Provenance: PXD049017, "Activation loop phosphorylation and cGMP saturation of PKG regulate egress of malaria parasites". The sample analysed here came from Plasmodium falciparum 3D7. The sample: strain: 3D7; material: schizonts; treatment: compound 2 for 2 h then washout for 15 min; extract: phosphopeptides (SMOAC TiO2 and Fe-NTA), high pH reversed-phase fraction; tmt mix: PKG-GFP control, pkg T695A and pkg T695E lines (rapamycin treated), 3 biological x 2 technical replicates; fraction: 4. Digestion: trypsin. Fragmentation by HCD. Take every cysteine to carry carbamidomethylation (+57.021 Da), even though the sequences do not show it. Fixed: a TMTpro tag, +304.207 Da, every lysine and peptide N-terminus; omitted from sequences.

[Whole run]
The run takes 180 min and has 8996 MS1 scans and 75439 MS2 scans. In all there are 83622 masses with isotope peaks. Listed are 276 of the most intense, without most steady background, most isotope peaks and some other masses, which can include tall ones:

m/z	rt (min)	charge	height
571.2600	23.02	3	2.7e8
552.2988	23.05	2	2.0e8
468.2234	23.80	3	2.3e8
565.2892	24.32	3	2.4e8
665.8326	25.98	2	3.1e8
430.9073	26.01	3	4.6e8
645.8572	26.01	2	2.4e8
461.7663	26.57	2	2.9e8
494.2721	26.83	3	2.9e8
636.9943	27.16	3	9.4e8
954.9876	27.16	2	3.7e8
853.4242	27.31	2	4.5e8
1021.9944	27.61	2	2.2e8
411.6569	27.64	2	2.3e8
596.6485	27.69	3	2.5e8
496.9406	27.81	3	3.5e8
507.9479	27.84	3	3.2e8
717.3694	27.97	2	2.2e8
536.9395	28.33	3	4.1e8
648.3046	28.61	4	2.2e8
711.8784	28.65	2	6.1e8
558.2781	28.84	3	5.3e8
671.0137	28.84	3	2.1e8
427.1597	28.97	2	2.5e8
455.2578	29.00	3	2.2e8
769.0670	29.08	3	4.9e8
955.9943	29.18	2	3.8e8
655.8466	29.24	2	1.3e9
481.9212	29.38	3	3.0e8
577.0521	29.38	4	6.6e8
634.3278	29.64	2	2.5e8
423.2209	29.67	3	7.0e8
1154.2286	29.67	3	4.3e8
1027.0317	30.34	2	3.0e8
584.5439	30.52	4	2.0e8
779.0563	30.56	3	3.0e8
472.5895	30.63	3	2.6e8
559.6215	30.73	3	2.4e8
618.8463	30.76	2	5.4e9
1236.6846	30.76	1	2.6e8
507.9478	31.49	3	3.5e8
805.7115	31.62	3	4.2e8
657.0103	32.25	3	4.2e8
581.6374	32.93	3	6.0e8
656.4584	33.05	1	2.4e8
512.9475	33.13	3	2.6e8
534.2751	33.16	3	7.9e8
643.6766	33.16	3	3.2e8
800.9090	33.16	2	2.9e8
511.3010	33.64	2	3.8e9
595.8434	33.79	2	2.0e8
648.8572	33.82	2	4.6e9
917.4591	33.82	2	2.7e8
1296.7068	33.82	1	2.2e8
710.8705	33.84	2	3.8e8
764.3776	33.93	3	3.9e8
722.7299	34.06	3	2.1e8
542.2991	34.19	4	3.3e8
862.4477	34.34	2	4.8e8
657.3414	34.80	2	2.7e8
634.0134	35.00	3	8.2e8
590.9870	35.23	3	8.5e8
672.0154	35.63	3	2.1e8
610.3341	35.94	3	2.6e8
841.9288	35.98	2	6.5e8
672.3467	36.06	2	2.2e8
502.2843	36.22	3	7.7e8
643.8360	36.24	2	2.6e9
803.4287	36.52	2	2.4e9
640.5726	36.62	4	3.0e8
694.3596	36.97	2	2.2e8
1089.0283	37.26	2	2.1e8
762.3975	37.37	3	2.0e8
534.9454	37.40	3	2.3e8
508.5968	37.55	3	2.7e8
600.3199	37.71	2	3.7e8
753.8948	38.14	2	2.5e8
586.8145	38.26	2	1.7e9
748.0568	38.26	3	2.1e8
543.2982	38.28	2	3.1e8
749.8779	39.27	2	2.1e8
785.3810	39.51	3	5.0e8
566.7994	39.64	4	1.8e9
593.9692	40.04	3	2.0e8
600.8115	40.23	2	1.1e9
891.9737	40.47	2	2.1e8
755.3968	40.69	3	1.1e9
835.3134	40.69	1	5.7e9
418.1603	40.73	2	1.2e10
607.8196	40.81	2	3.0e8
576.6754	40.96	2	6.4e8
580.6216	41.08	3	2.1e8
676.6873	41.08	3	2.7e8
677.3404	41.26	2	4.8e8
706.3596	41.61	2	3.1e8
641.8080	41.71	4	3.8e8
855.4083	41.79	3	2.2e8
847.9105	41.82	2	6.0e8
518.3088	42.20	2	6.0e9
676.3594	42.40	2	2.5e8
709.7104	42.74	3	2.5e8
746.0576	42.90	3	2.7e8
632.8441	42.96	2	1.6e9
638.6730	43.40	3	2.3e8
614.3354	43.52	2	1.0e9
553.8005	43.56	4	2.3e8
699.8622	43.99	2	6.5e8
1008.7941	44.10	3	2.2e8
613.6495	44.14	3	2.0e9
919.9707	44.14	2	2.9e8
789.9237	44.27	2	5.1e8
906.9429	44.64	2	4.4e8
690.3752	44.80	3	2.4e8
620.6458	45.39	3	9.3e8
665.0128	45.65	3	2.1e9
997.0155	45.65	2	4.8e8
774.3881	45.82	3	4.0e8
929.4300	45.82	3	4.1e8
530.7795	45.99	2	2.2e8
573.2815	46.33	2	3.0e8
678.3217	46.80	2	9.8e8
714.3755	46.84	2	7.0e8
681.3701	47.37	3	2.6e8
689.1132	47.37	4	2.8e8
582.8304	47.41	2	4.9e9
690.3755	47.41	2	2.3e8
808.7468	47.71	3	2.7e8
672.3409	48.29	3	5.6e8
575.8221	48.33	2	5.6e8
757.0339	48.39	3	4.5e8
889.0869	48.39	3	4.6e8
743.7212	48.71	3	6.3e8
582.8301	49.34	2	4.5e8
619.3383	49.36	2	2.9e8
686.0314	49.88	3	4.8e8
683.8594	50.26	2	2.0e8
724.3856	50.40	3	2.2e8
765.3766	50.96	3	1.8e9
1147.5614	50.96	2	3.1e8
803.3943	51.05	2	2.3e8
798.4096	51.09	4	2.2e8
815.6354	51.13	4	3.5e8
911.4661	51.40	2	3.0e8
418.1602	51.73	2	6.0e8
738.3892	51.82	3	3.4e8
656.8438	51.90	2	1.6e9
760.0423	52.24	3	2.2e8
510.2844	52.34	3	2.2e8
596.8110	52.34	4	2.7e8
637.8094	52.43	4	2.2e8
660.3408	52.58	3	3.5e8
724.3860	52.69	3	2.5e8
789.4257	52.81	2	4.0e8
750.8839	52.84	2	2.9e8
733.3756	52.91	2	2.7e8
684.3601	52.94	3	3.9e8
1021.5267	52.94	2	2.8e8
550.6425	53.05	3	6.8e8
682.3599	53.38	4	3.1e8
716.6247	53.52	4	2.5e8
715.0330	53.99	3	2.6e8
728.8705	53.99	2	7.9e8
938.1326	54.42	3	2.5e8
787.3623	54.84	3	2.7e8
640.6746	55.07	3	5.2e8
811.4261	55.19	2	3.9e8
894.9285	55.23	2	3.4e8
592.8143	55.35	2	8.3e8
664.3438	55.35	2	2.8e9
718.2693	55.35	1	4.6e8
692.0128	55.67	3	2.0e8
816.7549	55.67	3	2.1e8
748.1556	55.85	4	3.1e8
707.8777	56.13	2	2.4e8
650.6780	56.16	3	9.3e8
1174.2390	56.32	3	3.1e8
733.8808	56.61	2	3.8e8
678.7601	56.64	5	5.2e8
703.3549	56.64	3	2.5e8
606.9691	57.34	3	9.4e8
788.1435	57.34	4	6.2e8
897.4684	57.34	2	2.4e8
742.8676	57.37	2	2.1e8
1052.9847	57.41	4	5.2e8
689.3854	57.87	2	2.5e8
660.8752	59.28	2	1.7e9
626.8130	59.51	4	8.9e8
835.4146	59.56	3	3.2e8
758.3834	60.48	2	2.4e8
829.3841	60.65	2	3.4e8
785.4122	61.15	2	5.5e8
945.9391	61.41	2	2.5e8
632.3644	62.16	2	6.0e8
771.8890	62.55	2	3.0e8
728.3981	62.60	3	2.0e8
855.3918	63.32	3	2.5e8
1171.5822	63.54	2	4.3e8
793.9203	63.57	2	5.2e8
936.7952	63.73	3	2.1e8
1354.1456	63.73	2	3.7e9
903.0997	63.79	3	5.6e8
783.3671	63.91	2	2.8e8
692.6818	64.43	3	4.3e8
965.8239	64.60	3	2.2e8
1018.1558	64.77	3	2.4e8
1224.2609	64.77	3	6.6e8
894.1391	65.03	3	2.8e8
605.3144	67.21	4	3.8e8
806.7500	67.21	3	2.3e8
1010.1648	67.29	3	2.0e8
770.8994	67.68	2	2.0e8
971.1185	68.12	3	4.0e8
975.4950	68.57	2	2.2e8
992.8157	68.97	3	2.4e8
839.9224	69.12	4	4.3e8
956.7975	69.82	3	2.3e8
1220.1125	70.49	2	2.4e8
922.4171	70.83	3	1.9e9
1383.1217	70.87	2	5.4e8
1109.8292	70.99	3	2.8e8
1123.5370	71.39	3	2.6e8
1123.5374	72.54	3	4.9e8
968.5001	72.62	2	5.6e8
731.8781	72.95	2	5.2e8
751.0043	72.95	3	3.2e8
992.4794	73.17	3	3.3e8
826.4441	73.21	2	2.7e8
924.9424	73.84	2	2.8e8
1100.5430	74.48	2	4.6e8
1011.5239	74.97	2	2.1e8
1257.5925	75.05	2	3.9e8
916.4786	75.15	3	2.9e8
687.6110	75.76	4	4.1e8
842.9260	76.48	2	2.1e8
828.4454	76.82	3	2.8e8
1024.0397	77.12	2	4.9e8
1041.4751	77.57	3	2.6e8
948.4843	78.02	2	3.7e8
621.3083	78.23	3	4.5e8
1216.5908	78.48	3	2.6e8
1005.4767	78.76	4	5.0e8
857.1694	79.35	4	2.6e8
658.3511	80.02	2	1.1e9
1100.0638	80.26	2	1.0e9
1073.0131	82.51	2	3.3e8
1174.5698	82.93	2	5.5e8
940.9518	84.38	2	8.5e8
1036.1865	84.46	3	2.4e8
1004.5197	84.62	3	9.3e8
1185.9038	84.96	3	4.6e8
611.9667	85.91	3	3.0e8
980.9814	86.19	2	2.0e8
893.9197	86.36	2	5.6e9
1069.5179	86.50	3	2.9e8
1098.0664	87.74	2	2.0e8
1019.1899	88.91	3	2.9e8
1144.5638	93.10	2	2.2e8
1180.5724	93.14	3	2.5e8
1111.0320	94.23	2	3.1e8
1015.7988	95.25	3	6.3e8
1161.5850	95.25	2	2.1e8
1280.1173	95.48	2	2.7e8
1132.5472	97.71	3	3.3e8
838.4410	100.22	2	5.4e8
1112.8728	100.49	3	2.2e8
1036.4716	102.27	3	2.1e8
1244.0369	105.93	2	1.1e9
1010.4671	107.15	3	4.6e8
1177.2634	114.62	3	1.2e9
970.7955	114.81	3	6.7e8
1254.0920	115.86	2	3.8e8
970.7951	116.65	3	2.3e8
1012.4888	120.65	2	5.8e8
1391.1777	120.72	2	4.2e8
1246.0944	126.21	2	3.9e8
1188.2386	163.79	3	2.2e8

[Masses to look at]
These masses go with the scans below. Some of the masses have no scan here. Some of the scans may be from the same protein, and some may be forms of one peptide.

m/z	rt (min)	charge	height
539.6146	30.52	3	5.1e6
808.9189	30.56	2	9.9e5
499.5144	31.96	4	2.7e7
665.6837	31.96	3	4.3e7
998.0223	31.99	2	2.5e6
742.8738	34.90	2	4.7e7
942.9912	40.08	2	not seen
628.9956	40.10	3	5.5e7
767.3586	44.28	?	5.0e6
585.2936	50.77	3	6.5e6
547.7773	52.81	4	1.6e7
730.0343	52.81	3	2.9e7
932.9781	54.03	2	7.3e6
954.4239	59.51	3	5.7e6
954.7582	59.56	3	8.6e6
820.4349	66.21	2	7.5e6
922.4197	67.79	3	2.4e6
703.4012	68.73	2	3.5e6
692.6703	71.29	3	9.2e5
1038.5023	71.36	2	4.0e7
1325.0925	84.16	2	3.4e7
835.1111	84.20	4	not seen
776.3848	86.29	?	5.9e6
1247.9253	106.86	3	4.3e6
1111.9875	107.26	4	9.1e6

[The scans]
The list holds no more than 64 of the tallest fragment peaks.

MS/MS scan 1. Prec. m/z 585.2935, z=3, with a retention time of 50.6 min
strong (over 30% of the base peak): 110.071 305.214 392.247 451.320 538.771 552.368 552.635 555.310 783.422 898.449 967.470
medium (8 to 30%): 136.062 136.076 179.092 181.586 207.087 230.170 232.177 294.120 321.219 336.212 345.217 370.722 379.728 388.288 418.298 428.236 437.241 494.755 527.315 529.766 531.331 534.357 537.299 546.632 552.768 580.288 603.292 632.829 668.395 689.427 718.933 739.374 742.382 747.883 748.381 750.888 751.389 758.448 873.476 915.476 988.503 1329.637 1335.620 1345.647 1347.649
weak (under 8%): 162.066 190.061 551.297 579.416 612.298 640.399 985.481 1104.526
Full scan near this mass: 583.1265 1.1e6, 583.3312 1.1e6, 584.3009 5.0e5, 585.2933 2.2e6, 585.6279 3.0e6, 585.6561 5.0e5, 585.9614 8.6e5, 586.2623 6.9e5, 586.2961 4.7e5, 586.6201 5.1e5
Matches:
1. SYLDDS(ph)HTK | 0.99
Source protein: DNA helicase (PF3D7_0705400, Q8IC16)
Fragment matches:
H immonium: 110.071
Y immonium: 136.076
tag ion: 305.214
y3-H2O++: 336.212
y3++: 345.217
y4-H3PO4++: 379.728
b1: 392.247
y5-H3PO4++: 437.241
y1: 451.320
y6-H3PO4++: 494.755
a2: 527.315
y2-H2O: 534.357
b2-H2O: 537.299
y7-H3PO4++: 551.297
y2: 552.368
parent-H3PO4+++: 552.635
b7-H3PO4++: 552.768
b2: 555.310
b8-H3PO4++: 603.292
y8-H3PO4++: 632.829
a3: 640.399
b3: 668.395
y3: 689.427
y4-H3PO4: 758.448
b4: 783.422
y5-H3PO4: 873.476
b5: 898.449
b6-H3PO4: 967.470
y6-H3PO4: 988.503
b7-H3PO4: 1104.526

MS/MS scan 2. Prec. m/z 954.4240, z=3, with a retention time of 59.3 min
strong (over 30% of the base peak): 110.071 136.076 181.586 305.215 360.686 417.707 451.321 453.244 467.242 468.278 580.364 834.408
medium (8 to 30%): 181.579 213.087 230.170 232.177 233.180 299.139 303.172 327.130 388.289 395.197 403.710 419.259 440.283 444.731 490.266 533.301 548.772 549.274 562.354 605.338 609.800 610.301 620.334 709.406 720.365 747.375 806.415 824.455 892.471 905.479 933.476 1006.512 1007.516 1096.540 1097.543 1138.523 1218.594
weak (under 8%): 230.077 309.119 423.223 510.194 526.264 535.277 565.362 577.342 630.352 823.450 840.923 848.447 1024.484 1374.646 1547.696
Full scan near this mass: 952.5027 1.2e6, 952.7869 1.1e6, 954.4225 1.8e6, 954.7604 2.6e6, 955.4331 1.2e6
Matches:
1. YHDNVYYNGDPDNS(ph)NEEK | 0.99
Source protein: Kinase (PF3D7_1316100, Q8IEF3)
Fragment matches:
H immonium: 110.071
Y immonium: 136.076
internal DP: 213.087
internal DN: 230.077
b2++: 303.172
tag ion: 305.215
internal PDN: 327.130
b3++: 360.686
b4++: 417.707
a1: 440.283
y1: 451.321
b5++: 467.242
b1: 468.278
b6++: 548.772
y2-H2O: 562.354
a2: 577.342
y2: 580.364
b2: 605.338
y8-H3PO4++: 609.800
y8-H3PO4++ iso1: 610.301
y3: 709.406
b3: 720.365
y4-NH3: 806.415
y4: 823.450
b4: 834.408
y5-H3PO4: 892.471
a5: 905.479
b5: 933.476
y6-H3PO4: 1006.512
y6-H3PO4 iso1: 1007.516
b6: 1096.540
y8-H3PO4: 1218.594

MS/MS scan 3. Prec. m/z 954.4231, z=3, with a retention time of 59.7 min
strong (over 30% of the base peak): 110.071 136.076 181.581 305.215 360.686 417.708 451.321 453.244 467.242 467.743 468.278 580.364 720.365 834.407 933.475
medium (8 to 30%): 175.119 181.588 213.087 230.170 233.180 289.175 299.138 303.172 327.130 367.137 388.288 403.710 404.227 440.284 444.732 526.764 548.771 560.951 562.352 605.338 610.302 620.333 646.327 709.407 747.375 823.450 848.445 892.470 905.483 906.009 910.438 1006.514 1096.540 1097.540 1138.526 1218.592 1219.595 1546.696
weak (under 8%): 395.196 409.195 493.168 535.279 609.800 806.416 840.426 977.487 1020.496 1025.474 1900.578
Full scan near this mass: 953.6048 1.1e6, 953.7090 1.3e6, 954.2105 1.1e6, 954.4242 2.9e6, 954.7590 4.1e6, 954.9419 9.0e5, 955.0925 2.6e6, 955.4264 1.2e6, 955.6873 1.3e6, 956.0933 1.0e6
Same precursor as scan 2 and at about the same time. Recurring here: that scan's b5, b5++, b6, b6++, y1, y2, y3 and y4.
Matches:
1. YHDNVYYNGDPDNS(ph)NEEK | 0.99
Source protein: Kinase (PF3D7_1316100, Q8IEF3)
Fragment matches:
H immonium: 110.071
Y immonium: 136.076
internal DP: 213.087
b2++: 303.172
tag ion: 305.215
internal PDN: 327.130
b3++: 360.686
internal HDN: 367.137
b4-NH3++: 409.195
b4++: 417.708
a1: 440.284
y1: 451.321
b5++: 467.242
b5++ iso1: 467.743
b1: 468.278
b6++: 548.771
y2-H2O: 562.352
y2: 580.364
b2: 605.338
y8-H3PO4++: 609.800
y3: 709.407
b3: 720.365
y4-NH3: 806.416
y4: 823.450
b4: 834.407
y5-H3PO4: 892.470
a5: 905.483
b5: 933.475
y6-H3PO4: 1006.514
b6: 1096.540
b6 iso1: 1097.540
y8-H3PO4: 1218.592
y8-H3PO4 iso1: 1219.595

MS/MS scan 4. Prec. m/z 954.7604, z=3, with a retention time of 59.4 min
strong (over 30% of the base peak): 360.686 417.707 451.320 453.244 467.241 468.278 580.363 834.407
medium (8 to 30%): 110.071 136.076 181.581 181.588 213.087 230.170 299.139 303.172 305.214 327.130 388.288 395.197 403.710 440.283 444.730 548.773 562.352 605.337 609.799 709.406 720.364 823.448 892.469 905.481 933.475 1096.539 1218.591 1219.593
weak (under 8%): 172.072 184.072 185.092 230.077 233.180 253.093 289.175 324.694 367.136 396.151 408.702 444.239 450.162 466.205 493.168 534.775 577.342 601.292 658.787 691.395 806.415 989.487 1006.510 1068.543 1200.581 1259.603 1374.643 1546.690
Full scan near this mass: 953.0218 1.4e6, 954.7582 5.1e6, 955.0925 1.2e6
Matches:
1. YHDNVYYNGDPDNS(ph)NEEK at M+1 | 0.65
2. YHDNVYYN(deam)GDPDNS(ph)NEEK | 0.35
Either deamidation, or the instrument picked a heavier isotope.
Source protein: Kinase (PF3D7_1316100, Q8IEF3)
Fragment matches (top candidate):
H immonium: 110.071
Y immonium: 136.076
internal NG: 172.072
internal DP-CO: 185.092
internal DP: 213.087
internal DN: 230.077
internal HD: 253.093
b2++: 303.172
tag ion: 305.214
internal PDN: 327.130
b3++: 360.686
internal HDN: 367.136
b4-H2O++: 408.702
b4++: 417.707
a1: 440.283
internal YNGD: 450.162
y1: 451.320
internal HDNV: 466.205
b5++: 467.241
b1: 468.278
b6++: 548.773
y2-H2O: 562.352
a2: 577.342
y2: 580.363
b2: 605.337
y8-H3PO4++: 609.799
y8++: 658.787
y3-H2O: 691.395
y3: 709.406
b3: 720.364
y4-NH3: 806.415
y4: 823.448
b4: 834.407
y5-H3PO4: 892.469
a5: 905.481
b5: 933.475
y6-H3PO4: 1006.510
a6: 1068.543
b6: 1096.539
y8-H3PO4: 1218.591
y8-H3PO4 iso1: 1219.593
b7: 1259.603

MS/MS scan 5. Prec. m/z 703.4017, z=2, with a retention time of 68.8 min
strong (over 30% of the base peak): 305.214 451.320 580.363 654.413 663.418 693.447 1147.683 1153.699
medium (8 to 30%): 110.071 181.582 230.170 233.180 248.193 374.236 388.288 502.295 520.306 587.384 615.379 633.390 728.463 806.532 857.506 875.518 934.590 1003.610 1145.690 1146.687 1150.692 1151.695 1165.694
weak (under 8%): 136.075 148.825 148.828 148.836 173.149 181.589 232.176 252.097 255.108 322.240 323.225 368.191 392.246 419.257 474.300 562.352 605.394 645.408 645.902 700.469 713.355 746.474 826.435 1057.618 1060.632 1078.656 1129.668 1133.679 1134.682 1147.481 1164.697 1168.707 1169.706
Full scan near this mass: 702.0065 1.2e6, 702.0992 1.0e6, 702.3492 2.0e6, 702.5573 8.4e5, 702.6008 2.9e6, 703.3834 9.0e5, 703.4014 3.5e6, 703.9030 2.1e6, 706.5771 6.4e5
Matches:
1. IGAS(ph)IEK | 0.40
Source protein: Kinase (PF3D7_1316100, Q8IEF3), if the peptide is right
Fragment matches:
tag ion: 305.214
y1: 451.320
y2-H2O: 562.352
y2: 580.363
b4-H3PO4: 615.379
parent-H3PO4++: 654.413
y3: 693.447
b4: 713.355
b5-H3PO4: 728.463
b5: 826.435
b6-H3PO4: 857.506

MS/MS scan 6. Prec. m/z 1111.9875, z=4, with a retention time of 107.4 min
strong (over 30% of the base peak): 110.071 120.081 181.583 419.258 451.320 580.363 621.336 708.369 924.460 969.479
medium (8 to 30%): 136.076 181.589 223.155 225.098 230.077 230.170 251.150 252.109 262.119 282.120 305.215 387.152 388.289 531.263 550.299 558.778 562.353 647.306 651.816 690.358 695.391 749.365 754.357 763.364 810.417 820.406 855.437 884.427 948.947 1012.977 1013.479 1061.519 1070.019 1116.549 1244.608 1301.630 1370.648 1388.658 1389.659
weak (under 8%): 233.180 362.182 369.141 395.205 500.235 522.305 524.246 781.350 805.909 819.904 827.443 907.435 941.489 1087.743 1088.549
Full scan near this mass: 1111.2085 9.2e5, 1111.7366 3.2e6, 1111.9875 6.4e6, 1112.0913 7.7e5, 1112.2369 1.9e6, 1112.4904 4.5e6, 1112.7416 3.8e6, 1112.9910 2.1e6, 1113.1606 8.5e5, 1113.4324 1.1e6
Matches: no reliable match

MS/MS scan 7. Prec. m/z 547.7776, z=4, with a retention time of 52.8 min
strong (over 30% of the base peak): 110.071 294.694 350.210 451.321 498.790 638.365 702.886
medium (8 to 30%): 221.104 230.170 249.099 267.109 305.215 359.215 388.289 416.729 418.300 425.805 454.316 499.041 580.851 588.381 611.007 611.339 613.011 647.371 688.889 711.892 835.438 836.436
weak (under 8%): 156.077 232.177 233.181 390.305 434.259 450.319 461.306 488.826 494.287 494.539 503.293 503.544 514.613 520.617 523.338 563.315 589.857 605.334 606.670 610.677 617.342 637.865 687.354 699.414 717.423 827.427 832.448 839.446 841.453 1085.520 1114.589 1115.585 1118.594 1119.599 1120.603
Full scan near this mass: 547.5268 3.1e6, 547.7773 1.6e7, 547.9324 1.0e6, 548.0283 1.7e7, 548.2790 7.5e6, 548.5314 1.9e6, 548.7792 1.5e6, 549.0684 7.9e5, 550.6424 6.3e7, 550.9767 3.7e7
Matches:
1. LKGS(ph)S(ph)DDEHK | 0.99
Source protein: NLI interacting factor-like phosphatase, putative (PF3D7_0515900, Q8I3U9)
Fragment matches:
H immonium: 110.071
internal EH-H2O: 249.099
internal EH: 267.109
y2++: 294.694
tag ion: 305.215
y3-H2O++: 350.210
y3++: 359.215
a1: 390.305
y4++: 416.729
b1: 418.300
b2++: 425.805
y1: 451.321
b3++: 454.316
b4-H3PO4++: 488.826
y2: 588.381
b7-H3PO4++: 687.354
y3-H2O: 699.414
y3: 717.423
y4: 832.448

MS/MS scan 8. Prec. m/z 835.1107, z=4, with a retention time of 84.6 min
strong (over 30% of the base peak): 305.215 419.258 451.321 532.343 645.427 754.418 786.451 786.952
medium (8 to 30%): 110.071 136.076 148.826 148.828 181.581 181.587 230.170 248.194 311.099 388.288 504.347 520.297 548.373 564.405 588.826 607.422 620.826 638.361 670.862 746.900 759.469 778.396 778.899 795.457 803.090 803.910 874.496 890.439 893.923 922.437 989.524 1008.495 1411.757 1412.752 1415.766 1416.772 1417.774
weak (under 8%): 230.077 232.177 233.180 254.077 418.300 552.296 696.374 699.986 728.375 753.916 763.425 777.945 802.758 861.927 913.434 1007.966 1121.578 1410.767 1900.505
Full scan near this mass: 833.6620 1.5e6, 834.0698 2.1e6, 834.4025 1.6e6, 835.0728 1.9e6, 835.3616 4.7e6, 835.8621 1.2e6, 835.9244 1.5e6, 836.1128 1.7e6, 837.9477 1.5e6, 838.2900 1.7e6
Matches: no confident match

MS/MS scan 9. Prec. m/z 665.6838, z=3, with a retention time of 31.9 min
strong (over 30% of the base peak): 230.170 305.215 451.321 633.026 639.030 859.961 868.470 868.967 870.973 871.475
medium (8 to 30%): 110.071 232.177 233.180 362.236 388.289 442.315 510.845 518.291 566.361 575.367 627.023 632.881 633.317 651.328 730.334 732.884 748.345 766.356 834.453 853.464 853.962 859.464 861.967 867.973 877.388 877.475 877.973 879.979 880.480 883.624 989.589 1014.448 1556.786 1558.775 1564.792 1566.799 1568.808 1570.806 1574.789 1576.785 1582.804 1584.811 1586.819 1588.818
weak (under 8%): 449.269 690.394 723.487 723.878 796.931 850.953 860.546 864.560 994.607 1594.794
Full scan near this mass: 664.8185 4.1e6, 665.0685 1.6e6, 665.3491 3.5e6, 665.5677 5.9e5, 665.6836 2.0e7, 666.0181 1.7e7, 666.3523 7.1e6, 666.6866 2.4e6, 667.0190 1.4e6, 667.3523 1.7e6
Matches:
1. GSS(ph)DDEHKK | 0.98
Source protein: NLI interacting factor-like phosphatase, putative (PF3D7_0515900, Q8I3U9)
Fragment matches:
H immonium: 110.071
tag ion: 305.215
b1: 362.236
y2++: 442.315
b2: 449.269
y1: 451.321
y3++: 510.845
b3-H3PO4: 518.291
y4-H2O++: 566.361
y4++: 575.367
y5++: 632.881
parent-H3PO4+++: 633.026
b4-H3PO4: 633.317
y6++: 690.394
b8-H3PO4++: 723.878
b5-H3PO4: 748.345
b6-H3PO4: 877.388
y2: 883.624
b7-H3PO4: 1014.448

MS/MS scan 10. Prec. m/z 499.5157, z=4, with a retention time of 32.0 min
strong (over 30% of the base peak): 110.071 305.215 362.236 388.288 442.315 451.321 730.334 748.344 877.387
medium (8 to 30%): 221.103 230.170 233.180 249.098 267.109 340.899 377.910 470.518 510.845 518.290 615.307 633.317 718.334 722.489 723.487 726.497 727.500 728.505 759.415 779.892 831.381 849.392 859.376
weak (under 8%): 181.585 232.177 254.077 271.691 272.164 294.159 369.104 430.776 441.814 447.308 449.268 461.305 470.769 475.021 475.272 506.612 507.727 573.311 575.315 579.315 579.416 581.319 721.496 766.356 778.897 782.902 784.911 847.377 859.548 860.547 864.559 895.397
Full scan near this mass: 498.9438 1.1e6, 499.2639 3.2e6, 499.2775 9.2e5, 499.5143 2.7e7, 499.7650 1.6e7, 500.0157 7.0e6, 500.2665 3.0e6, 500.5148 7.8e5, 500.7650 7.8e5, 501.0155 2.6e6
The same neutral mass as scan 9, at another charge and at about the same time. Shared peaks include scan 9's b1, b2, y1, y2++ and y3++.
Matches:
1. GSS(ph)DDEHKK | 0.95
Source protein: NLI interacting factor-like phosphatase, putative (PF3D7_0515900, Q8I3U9)
Fragment matches:
H immonium: 110.071
internal EH-H2O: 249.098
internal EH: 267.109
tag ion: 305.215
y3+++: 340.899
b1: 362.236
y2++: 442.315
b2: 449.268
y1: 451.321
parent-H3PO4++++: 475.021
parent-H3PO4++++ iso1: 475.272
b7-H3PO4++: 507.727
y3++: 510.845
b3-H3PO4: 518.290
b4-H3PO4: 633.317
b5-H3PO4: 748.344
b6-H3PO4: 877.387

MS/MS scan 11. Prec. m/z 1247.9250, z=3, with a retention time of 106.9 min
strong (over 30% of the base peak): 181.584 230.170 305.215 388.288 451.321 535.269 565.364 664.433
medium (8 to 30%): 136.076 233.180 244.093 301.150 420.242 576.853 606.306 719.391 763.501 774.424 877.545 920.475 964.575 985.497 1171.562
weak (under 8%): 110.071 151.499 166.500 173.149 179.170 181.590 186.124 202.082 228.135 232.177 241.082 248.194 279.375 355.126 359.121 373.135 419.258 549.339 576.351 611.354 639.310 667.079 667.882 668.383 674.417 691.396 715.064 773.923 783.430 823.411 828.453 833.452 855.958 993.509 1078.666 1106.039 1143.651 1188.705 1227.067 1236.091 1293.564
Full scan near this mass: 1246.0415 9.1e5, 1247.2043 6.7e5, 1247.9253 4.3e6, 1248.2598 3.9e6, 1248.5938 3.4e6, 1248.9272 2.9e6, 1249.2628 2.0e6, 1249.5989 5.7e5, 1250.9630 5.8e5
Matches:
1. DDAIKS(ph)NETY(ph)EEENEEISNVVNK | 0.40
2. DDAIKS(ph)NET(ph)YEEENEEISNVVNK | 0.30
3. DDAIKS(ph)NETYEEENEEIS(ph)NVVNK | 0.15
4. DDAIKSNET(ph)Y(ph)EEENEEISNVVNK | 0.05
Localization is not certain.
Source protein: Uncharacterized protein (PF3D7_1031800, Q8IJ87)
Fragment matches (top candidate):
Y immonium: 136.076
internal SN: 202.082
internal NE: 244.093
internal SNV: 301.150
tag ion: 305.215
internal EEN-H2O: 355.126
internal EEN: 373.135
b1: 420.242
y1: 451.321
b2: 535.269
y2: 565.364
b5++: 576.351
b3: 606.306
y3: 664.433
b7-H3PO4++: 667.882
y9++: 668.383
a4: 691.396
b4: 719.391
y4: 763.501
b9-NH3++: 823.411
y5: 877.545
y6: 964.575

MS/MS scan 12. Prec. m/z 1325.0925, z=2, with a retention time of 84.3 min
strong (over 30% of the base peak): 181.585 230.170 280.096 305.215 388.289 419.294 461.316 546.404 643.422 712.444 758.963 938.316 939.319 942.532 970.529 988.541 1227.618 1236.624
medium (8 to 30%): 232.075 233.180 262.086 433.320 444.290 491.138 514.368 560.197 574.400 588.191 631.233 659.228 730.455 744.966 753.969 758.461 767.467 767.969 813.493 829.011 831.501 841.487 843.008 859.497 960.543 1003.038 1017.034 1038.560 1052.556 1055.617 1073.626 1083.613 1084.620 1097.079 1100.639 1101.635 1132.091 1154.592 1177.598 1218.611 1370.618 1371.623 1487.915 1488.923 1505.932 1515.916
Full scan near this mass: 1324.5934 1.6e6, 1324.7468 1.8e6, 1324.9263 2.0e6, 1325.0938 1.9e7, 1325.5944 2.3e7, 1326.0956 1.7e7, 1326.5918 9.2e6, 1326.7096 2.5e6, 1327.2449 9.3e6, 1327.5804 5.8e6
Matches: unassigned

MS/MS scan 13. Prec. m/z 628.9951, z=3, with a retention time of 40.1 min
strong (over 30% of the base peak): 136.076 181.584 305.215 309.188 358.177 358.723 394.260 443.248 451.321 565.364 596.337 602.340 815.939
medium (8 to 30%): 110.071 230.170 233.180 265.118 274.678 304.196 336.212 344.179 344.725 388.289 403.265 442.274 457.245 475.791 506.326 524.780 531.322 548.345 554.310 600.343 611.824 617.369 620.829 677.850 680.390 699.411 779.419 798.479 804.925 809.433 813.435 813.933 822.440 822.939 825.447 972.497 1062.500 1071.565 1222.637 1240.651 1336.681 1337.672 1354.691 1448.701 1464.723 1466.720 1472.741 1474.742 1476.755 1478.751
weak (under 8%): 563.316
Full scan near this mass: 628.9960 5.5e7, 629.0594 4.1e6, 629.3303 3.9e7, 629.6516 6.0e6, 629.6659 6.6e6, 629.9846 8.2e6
Matches:
1. SRS(ph)VVYEDNK | 0.99
Source protein: Kinase (PF3D7_1316100, Q8IEF3)
Fragment matches:
Y immonium: 136.076
b2++: 274.678
tag ion: 305.215
b3-H3PO4++: 309.188
b3++: 358.177
b4-H3PO4++: 358.723
y1: 451.321
b5++: 457.245
b2-NH3: 531.322
b2: 548.345
b7-H3PO4++: 554.310
y2: 565.364
parent-H3PO4+++: 596.337
b8-H3PO4++: 611.824
b3-H3PO4: 617.369
y3: 680.390
y4: 809.433
y5: 972.497
y6: 1071.565
b8-H3PO4: 1222.637
b9-H3PO4: 1336.681

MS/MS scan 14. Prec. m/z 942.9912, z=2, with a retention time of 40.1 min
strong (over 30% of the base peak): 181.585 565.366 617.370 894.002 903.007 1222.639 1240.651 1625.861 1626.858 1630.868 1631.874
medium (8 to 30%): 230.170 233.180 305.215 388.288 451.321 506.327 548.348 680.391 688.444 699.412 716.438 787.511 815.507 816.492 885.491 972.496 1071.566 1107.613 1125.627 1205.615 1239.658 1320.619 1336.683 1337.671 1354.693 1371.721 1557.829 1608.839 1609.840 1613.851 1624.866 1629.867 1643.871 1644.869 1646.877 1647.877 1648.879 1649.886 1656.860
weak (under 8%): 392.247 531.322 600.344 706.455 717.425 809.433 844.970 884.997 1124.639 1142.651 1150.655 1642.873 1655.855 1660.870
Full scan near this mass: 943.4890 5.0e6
The same neutral mass as scan 13, in a different charge state and at about the same time. Recurring here: scan 13's b2, y1, y2, y3, y4, y5 and y6.
Matches:
1. SRS(ph)VVYEDNK | 0.99
Source protein: Kinase (PF3D7_1316100, Q8IEF3)
Fragment matches:
tag ion: 305.215
b1: 392.247
y1: 451.321
b2-NH3: 531.322
b2: 548.348
y2: 565.366
b3-H3PO4: 617.370
y3: 680.391
b4-H3PO4: 716.438
y4: 809.433
b5-H3PO4: 815.507
parent-H3PO4++: 894.002
y5: 972.496
y6: 1071.566
b7-H3PO4: 1107.613
b8-H3PO4: 1222.639
y8-H3PO4: 1239.658
b8: 1320.619
b9-H3PO4: 1336.683

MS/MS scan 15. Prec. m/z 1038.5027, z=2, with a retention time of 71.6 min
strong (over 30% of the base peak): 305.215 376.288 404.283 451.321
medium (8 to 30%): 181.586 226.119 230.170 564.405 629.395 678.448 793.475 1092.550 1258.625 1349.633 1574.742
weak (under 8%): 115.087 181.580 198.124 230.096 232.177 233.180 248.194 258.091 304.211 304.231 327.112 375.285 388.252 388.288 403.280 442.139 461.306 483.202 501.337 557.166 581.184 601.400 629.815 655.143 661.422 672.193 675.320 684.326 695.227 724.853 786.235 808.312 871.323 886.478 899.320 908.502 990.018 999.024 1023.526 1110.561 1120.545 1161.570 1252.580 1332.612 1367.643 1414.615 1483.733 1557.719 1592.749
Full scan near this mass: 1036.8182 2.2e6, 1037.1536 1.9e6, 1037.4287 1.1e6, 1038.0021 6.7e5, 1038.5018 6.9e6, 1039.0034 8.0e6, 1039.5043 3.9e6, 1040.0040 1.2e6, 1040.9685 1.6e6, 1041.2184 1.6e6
Matches:
1. VPQPCS(ph)DDDNIK | 0.99
Source protein: Kinase (PF3D7_1316100, Q8IEF3)
Fragment matches:
internal PQ-CO: 198.124
internal PQ: 226.119
internal PC-CO: 230.096
internal PC: 258.091
tag ion: 305.215
a1: 376.288
b1: 404.283
y1: 451.321
internal PQPC: 483.202
b2: 501.337
y2: 564.405
a3: 601.400
b3: 629.395
internal PCS(ph)DD: 655.143
y3-NH3: 661.422
y9-H3PO4++: 675.320
y3: 678.448
y4: 793.475
b5: 886.478
y5: 908.502
y6: 1023.526
y7-H3PO4: 1092.550
y8-H3PO4: 1252.580
y9-H3PO4: 1349.633
b10-H3PO4: 1414.615
y11-H3PO4: 1574.742

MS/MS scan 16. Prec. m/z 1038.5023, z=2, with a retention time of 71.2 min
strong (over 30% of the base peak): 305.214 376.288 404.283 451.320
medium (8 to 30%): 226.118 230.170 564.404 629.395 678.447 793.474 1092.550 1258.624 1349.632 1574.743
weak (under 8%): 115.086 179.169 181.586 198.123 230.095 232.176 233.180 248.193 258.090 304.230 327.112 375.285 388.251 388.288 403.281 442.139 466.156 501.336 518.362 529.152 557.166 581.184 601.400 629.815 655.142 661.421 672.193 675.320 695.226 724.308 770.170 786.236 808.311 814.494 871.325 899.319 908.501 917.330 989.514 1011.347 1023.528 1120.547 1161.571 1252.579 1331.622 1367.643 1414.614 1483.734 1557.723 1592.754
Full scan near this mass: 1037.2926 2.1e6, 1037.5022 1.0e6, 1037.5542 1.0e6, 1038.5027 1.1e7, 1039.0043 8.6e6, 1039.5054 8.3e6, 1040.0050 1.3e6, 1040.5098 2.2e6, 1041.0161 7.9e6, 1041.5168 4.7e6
The same precursor as scan 15 and at about the same time. Recurring here: scan 15's b2, b3, y1, y2, y3, y4, y5 and y6.
Matches:
1. VPQPCS(ph)DDDNIK | 0.99
Source protein: Kinase (PF3D7_1316100, Q8IEF3)
Fragment matches:
internal PQ-CO: 198.123
internal PQ: 226.118
internal PC-CO: 230.095
internal PC: 258.090
tag ion: 305.214
a1: 376.288
b1: 404.283
y1: 451.320
b2: 501.336
y2: 564.404
a3: 601.400
b3: 629.395
internal PCS(ph)DD: 655.142
y3-NH3: 661.421
y9-H3PO4++: 675.320
y3: 678.447
y9++: 724.308
internal PCS(ph)DDD: 770.170
y4: 793.474
y5: 908.501
parent-H3PO4++: 989.514
y6: 1023.528
y7-H3PO4: 1092.550
y8-H3PO4: 1252.579
y9-H3PO4: 1349.632
b10-H3PO4: 1414.614
y11-H3PO4: 1574.743

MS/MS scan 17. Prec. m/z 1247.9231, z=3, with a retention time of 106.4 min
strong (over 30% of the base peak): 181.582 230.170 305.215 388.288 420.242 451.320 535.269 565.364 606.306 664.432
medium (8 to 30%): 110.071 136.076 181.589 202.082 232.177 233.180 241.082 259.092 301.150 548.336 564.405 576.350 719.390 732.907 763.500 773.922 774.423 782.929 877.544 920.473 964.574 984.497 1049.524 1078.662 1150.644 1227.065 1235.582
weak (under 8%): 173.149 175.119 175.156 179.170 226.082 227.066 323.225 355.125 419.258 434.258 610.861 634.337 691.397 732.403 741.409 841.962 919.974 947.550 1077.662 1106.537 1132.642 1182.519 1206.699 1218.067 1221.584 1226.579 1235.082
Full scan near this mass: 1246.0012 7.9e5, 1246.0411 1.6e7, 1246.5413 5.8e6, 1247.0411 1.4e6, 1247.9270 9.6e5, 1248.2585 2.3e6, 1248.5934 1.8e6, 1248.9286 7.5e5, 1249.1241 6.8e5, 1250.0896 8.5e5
Matches:
1. DDAIKS(ph)NETY(ph)EEENEEISNVVNK | 0.75
2. DDAIKS(ph)NET(ph)YEEENEEISNVVNK | 0.15
Localization is not certain.
Source protein: Uncharacterized protein (PF3D7_1031800, Q8IJ87)
Fragment matches (top candidate):
Y immonium: 136.076
internal SN: 202.082
internal EE-H2O: 241.082
internal EE: 259.092
internal SNV: 301.150
tag ion: 305.215
b1: 420.242
y1: 451.320
b2: 535.269
y2-NH3: 548.336
y2: 565.364
b5++: 576.350
b3: 606.306
b6-H3PO4++: 610.861
y3: 664.432
a4: 691.397
b4: 719.390
b8-H3PO4++: 732.403
b8-H3PO4++ iso1: 732.907
y4: 763.500
b9-H3PO4++: 782.929
y5: 877.544
y6-NH3: 947.550
y6: 964.574
y7: 1077.662
y7 iso1: 1078.662
y8: 1206.699

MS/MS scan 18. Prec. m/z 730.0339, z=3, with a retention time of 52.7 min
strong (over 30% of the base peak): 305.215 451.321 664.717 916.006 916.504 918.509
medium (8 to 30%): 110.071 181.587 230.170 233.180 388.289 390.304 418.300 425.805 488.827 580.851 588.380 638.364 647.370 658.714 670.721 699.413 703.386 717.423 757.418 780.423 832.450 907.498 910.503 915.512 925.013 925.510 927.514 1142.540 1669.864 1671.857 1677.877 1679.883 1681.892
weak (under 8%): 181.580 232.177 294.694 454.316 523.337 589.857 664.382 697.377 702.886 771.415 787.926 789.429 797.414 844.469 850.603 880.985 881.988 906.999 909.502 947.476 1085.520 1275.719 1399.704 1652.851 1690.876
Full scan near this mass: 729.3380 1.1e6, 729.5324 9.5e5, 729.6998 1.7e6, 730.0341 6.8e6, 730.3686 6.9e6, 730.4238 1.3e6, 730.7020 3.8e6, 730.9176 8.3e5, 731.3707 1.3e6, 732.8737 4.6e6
The same neutral mass as scan 7, at another charge and at about the same time. Shared peaks include scan 7's b1, b2++, b3++, y1, y2, y2++, y3 and y4.
Matches:
1. LKGS(ph)S(ph)DDEHK | 0.99
Source protein: NLI interacting factor-like phosphatase, putative (PF3D7_0515900, Q8I3U9)
Fragment matches:
H immonium: 110.071
y2++: 294.694
tag ion: 305.215
a1: 390.304
b1: 418.300
b2++: 425.805
y1: 451.321
b3++: 454.316
b4-H3PO4++: 488.827
y2: 588.380
parent-H3PO4+++: 697.377
y3-H2O: 699.413
y3: 717.423
y4: 832.450
b2: 850.603
y5: 947.476

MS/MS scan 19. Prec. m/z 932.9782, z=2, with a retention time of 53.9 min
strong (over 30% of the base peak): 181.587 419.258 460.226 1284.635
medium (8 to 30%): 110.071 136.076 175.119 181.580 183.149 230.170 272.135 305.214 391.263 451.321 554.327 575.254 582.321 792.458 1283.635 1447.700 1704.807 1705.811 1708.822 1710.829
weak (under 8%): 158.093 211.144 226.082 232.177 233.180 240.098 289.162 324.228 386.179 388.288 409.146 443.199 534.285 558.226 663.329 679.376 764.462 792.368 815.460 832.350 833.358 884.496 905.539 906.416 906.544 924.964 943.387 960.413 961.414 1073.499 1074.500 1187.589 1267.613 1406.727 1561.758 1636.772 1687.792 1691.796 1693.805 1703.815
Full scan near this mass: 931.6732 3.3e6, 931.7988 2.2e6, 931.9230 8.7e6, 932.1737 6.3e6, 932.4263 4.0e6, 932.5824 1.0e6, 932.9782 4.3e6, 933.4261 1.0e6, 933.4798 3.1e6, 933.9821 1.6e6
Matches:
1. NYPIIQQEDGNNR | 0.99
Source protein: Uncharacterized protein (PF3D7_1031800, Q8IJ87)
Fragment matches:
Y immonium: 136.076
y1-NH3: 158.093
y1: 175.119
internal PI-CO: 183.149
internal PI: 211.144
y2-NH3: 272.135
y2: 289.162
tag ion: 305.214
internal PII: 324.228
y3-NH3: 386.179
a1: 391.263
b1: 419.258
y4-NH3: 443.199
y4: 460.226
a2: 554.327
y5-NH3: 558.226
y5: 575.254
b2: 582.321
b3: 679.376
a4: 764.462
b4: 792.458
y7: 832.350
b5: 905.539
y8-NH3: 943.387
y8: 960.413
y8 iso1: 961.414
y9: 1073.499
y9 iso1: 1074.500
y11: 1283.635

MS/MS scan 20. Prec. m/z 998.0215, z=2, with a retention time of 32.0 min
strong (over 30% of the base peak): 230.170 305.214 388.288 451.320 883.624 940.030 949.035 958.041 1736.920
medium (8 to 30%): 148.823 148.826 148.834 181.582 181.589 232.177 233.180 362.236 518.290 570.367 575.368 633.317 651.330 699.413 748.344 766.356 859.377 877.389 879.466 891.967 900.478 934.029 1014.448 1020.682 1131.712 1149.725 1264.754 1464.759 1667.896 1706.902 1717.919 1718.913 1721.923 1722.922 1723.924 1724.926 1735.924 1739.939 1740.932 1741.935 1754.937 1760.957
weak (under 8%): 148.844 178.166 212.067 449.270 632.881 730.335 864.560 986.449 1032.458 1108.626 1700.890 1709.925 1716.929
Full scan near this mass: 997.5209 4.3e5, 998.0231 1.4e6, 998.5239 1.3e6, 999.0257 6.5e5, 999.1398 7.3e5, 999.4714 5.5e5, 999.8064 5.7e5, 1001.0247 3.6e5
Same neutral mass as scan 9, at another charge and at about the same time. Recurring here: that scan's b1, b2, y1, y2, y4++ and y5++.
Matches:
1. GSS(ph)DDEHKK | 0.98
Source protein: NLI interacting factor-like phosphatase, putative (PF3D7_0515900, Q8I3U9)
Fragment matches:
tag ion: 305.214
b1: 362.236
b2: 449.270
y1: 451.320
b3-H3PO4: 518.290
y4++: 575.368
y5++: 632.881
b4-H3PO4: 633.317
internal EHK: 699.413
b5-H3PO4: 748.344
b6-H3PO4: 877.389
y2: 883.624
parent-H3PO4++: 949.035
b7-H3PO4: 1014.448
y3: 1020.682
y4-H2O: 1131.712
y4: 1149.725
y5: 1264.754

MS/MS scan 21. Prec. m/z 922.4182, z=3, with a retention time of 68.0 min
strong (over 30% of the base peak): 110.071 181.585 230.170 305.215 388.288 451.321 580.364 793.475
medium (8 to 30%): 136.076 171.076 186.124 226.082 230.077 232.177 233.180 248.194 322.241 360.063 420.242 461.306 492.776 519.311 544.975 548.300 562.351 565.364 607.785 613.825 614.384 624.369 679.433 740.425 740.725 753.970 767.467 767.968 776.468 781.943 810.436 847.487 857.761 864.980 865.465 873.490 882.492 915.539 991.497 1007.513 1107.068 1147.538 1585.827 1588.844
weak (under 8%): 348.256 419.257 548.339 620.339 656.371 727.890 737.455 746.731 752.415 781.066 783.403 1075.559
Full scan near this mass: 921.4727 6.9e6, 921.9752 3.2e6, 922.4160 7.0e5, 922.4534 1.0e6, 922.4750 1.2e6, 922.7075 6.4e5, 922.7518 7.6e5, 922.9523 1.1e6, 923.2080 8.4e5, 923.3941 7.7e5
Matches: unidentified

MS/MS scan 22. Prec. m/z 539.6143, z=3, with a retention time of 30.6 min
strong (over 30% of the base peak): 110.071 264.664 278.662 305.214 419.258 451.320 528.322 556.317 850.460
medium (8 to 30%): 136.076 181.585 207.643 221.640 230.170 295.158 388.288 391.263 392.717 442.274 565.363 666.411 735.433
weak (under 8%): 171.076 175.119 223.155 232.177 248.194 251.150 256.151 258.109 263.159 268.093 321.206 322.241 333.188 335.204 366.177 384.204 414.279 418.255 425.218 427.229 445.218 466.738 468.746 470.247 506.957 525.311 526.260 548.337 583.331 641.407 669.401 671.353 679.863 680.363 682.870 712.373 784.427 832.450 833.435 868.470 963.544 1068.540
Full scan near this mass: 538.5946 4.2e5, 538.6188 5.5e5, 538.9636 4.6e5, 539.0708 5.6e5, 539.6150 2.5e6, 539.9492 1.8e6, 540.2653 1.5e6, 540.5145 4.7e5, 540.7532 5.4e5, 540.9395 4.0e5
Matches:
1. NHIDS(ph)TNK | 0.99
Source protein: tRNA pseudouridine synthase, putative (PF3D7_0804600, C0H4R3)
Fragment matches:
H immonium: 110.071
internal HI-CO: 223.155
internal HI: 251.150
b2++: 278.662
tag ion: 305.214
b3++: 335.204
internal HID: 366.177
b4-NH3++: 384.204
a1: 391.263
b4++: 392.717
b1: 419.258
b5-H3PO4++: 427.229
y1: 451.320
parent-H3PO4+++: 506.957
a2: 528.322
y2-NH3: 548.337
b2: 556.317
y2: 565.363
a3: 641.407
y3: 666.411
b3: 669.401
y4-H3PO4: 735.433
b4: 784.427
y5-H3PO4: 850.460
y6-H3PO4: 963.544
b7-H3PO4: 1068.540

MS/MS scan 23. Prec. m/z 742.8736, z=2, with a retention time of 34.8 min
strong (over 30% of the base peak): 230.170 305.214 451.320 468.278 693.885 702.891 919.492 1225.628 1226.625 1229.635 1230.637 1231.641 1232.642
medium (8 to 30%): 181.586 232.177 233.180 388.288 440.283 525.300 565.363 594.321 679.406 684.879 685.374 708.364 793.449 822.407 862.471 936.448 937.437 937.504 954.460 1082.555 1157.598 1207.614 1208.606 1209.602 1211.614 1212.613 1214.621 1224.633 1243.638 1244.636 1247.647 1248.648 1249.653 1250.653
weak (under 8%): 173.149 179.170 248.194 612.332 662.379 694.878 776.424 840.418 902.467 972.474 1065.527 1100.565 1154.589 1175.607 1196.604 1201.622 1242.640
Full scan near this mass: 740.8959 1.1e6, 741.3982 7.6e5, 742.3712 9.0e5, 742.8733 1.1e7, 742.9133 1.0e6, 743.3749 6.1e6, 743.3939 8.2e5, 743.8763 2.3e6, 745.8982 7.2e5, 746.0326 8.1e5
Matches:
1. YGS(ph)NNNK | 0.99
Source protein: Kinase (PF3D7_1316100, Q8IEF3)
Fragment matches:
tag ion: 305.214
a1: 440.283
y1: 451.320
b1: 468.278
b2: 525.300
y2: 565.363
b3-H3PO4: 594.321
y3-NH3: 662.379
y3: 679.406
parent-H3PO4++: 693.885
b4-H3PO4: 708.364
y4-NH3: 776.424
y4: 793.449
b5-H3PO4: 822.407
y5-H3PO4: 862.471
y6-H3PO4: 919.492
b6-H3PO4: 936.448

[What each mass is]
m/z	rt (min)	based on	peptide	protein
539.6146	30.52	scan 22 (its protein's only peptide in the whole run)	NHIDS(ph)TNK	tRNA pseudouridine synthase, putative (C0H4R3) (rests on one peptide)
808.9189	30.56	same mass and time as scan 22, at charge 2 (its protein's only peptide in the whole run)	NHIDS(ph)TNK	tRNA pseudouridine synthase, putative (C0H4R3) (rests on one peptide)
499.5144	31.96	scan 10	GSS(ph)DDEHKK	NLI interacting factor-like phosphatase, putative (Q8I3U9)
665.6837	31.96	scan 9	GSS(ph)DDEHKK	NLI interacting factor-like phosphatase, putative (Q8I3U9)
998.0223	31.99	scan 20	GSS(ph)DDEHKK	NLI interacting factor-like phosphatase, putative (Q8I3U9)
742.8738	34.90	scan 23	YGS(ph)NNNK	Kinase (Q8IEF3)
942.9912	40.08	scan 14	SRS(ph)VVYEDNK	Kinase (Q8IEF3)
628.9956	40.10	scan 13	SRS(ph)VVYEDNK	Kinase (Q8IEF3)
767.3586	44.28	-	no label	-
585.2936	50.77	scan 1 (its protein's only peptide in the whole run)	SYLDDS(ph)HTK	DNA helicase (Q8IC16) (rests on one peptide)
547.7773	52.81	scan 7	LKGS(ph)S(ph)DDEHK	NLI interacting factor-like phosphatase, putative (Q8I3U9)
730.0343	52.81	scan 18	LKGS(ph)S(ph)DDEHK	NLI interacting factor-like phosphatase, putative (Q8I3U9)
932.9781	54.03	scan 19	NYPIIQQEDGNNR	Uncharacterized protein (Q8IJ87)
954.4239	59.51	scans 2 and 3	YHDNVYYNGDPDNS(ph)NEEK	Kinase (Q8IEF3)
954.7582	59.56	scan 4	YHDNVYYNGDPDNS(ph)NEEK at M+1 (uncertain)	Kinase (Q8IEF3)
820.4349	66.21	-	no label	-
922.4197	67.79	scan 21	no label	-
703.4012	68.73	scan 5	IGAS(ph)IEK (only a guess)	Kinase (Q8IEF3), if the peptide is right
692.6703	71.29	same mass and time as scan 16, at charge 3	VPQPCS(ph)DDDNIK	Kinase (Q8IEF3)
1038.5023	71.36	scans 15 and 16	VPQPCS(ph)DDDNIK	Kinase (Q8IEF3)
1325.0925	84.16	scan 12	no label	-
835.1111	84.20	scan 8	no label	-
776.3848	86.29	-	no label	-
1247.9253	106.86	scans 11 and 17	DDAIKS(ph)NETY(ph)EEENEEISNVVNK (site uncertain)	Uncharacterized protein (Q8IJ87)
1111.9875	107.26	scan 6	no label	-

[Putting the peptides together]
- Scans 2, 3, 4, 13, 14, 15, 16 and 23: 4 peptides of Kinase (PF3D7_1316100, Q8IEF3). These scans cover residues 512-521, 542-548, 1006-1017 and 1374-1391 of its 1601 residues. Scan 5 may belong here too.
- Scans 7, 9, 10, 18 and 20: 2 peptides of NLI interacting factor-like phosphatase, putative (PF3D7_0515900, Q8I3U9). These scans cover residues 305-315 of its 328 residues.
- Scans 11, 17 and 19: 2 peptides of Uncharacterized protein (PF3D7_1031800, Q8IJ87). These scans cover residues 21-43 and 399-411 of its 425 residues.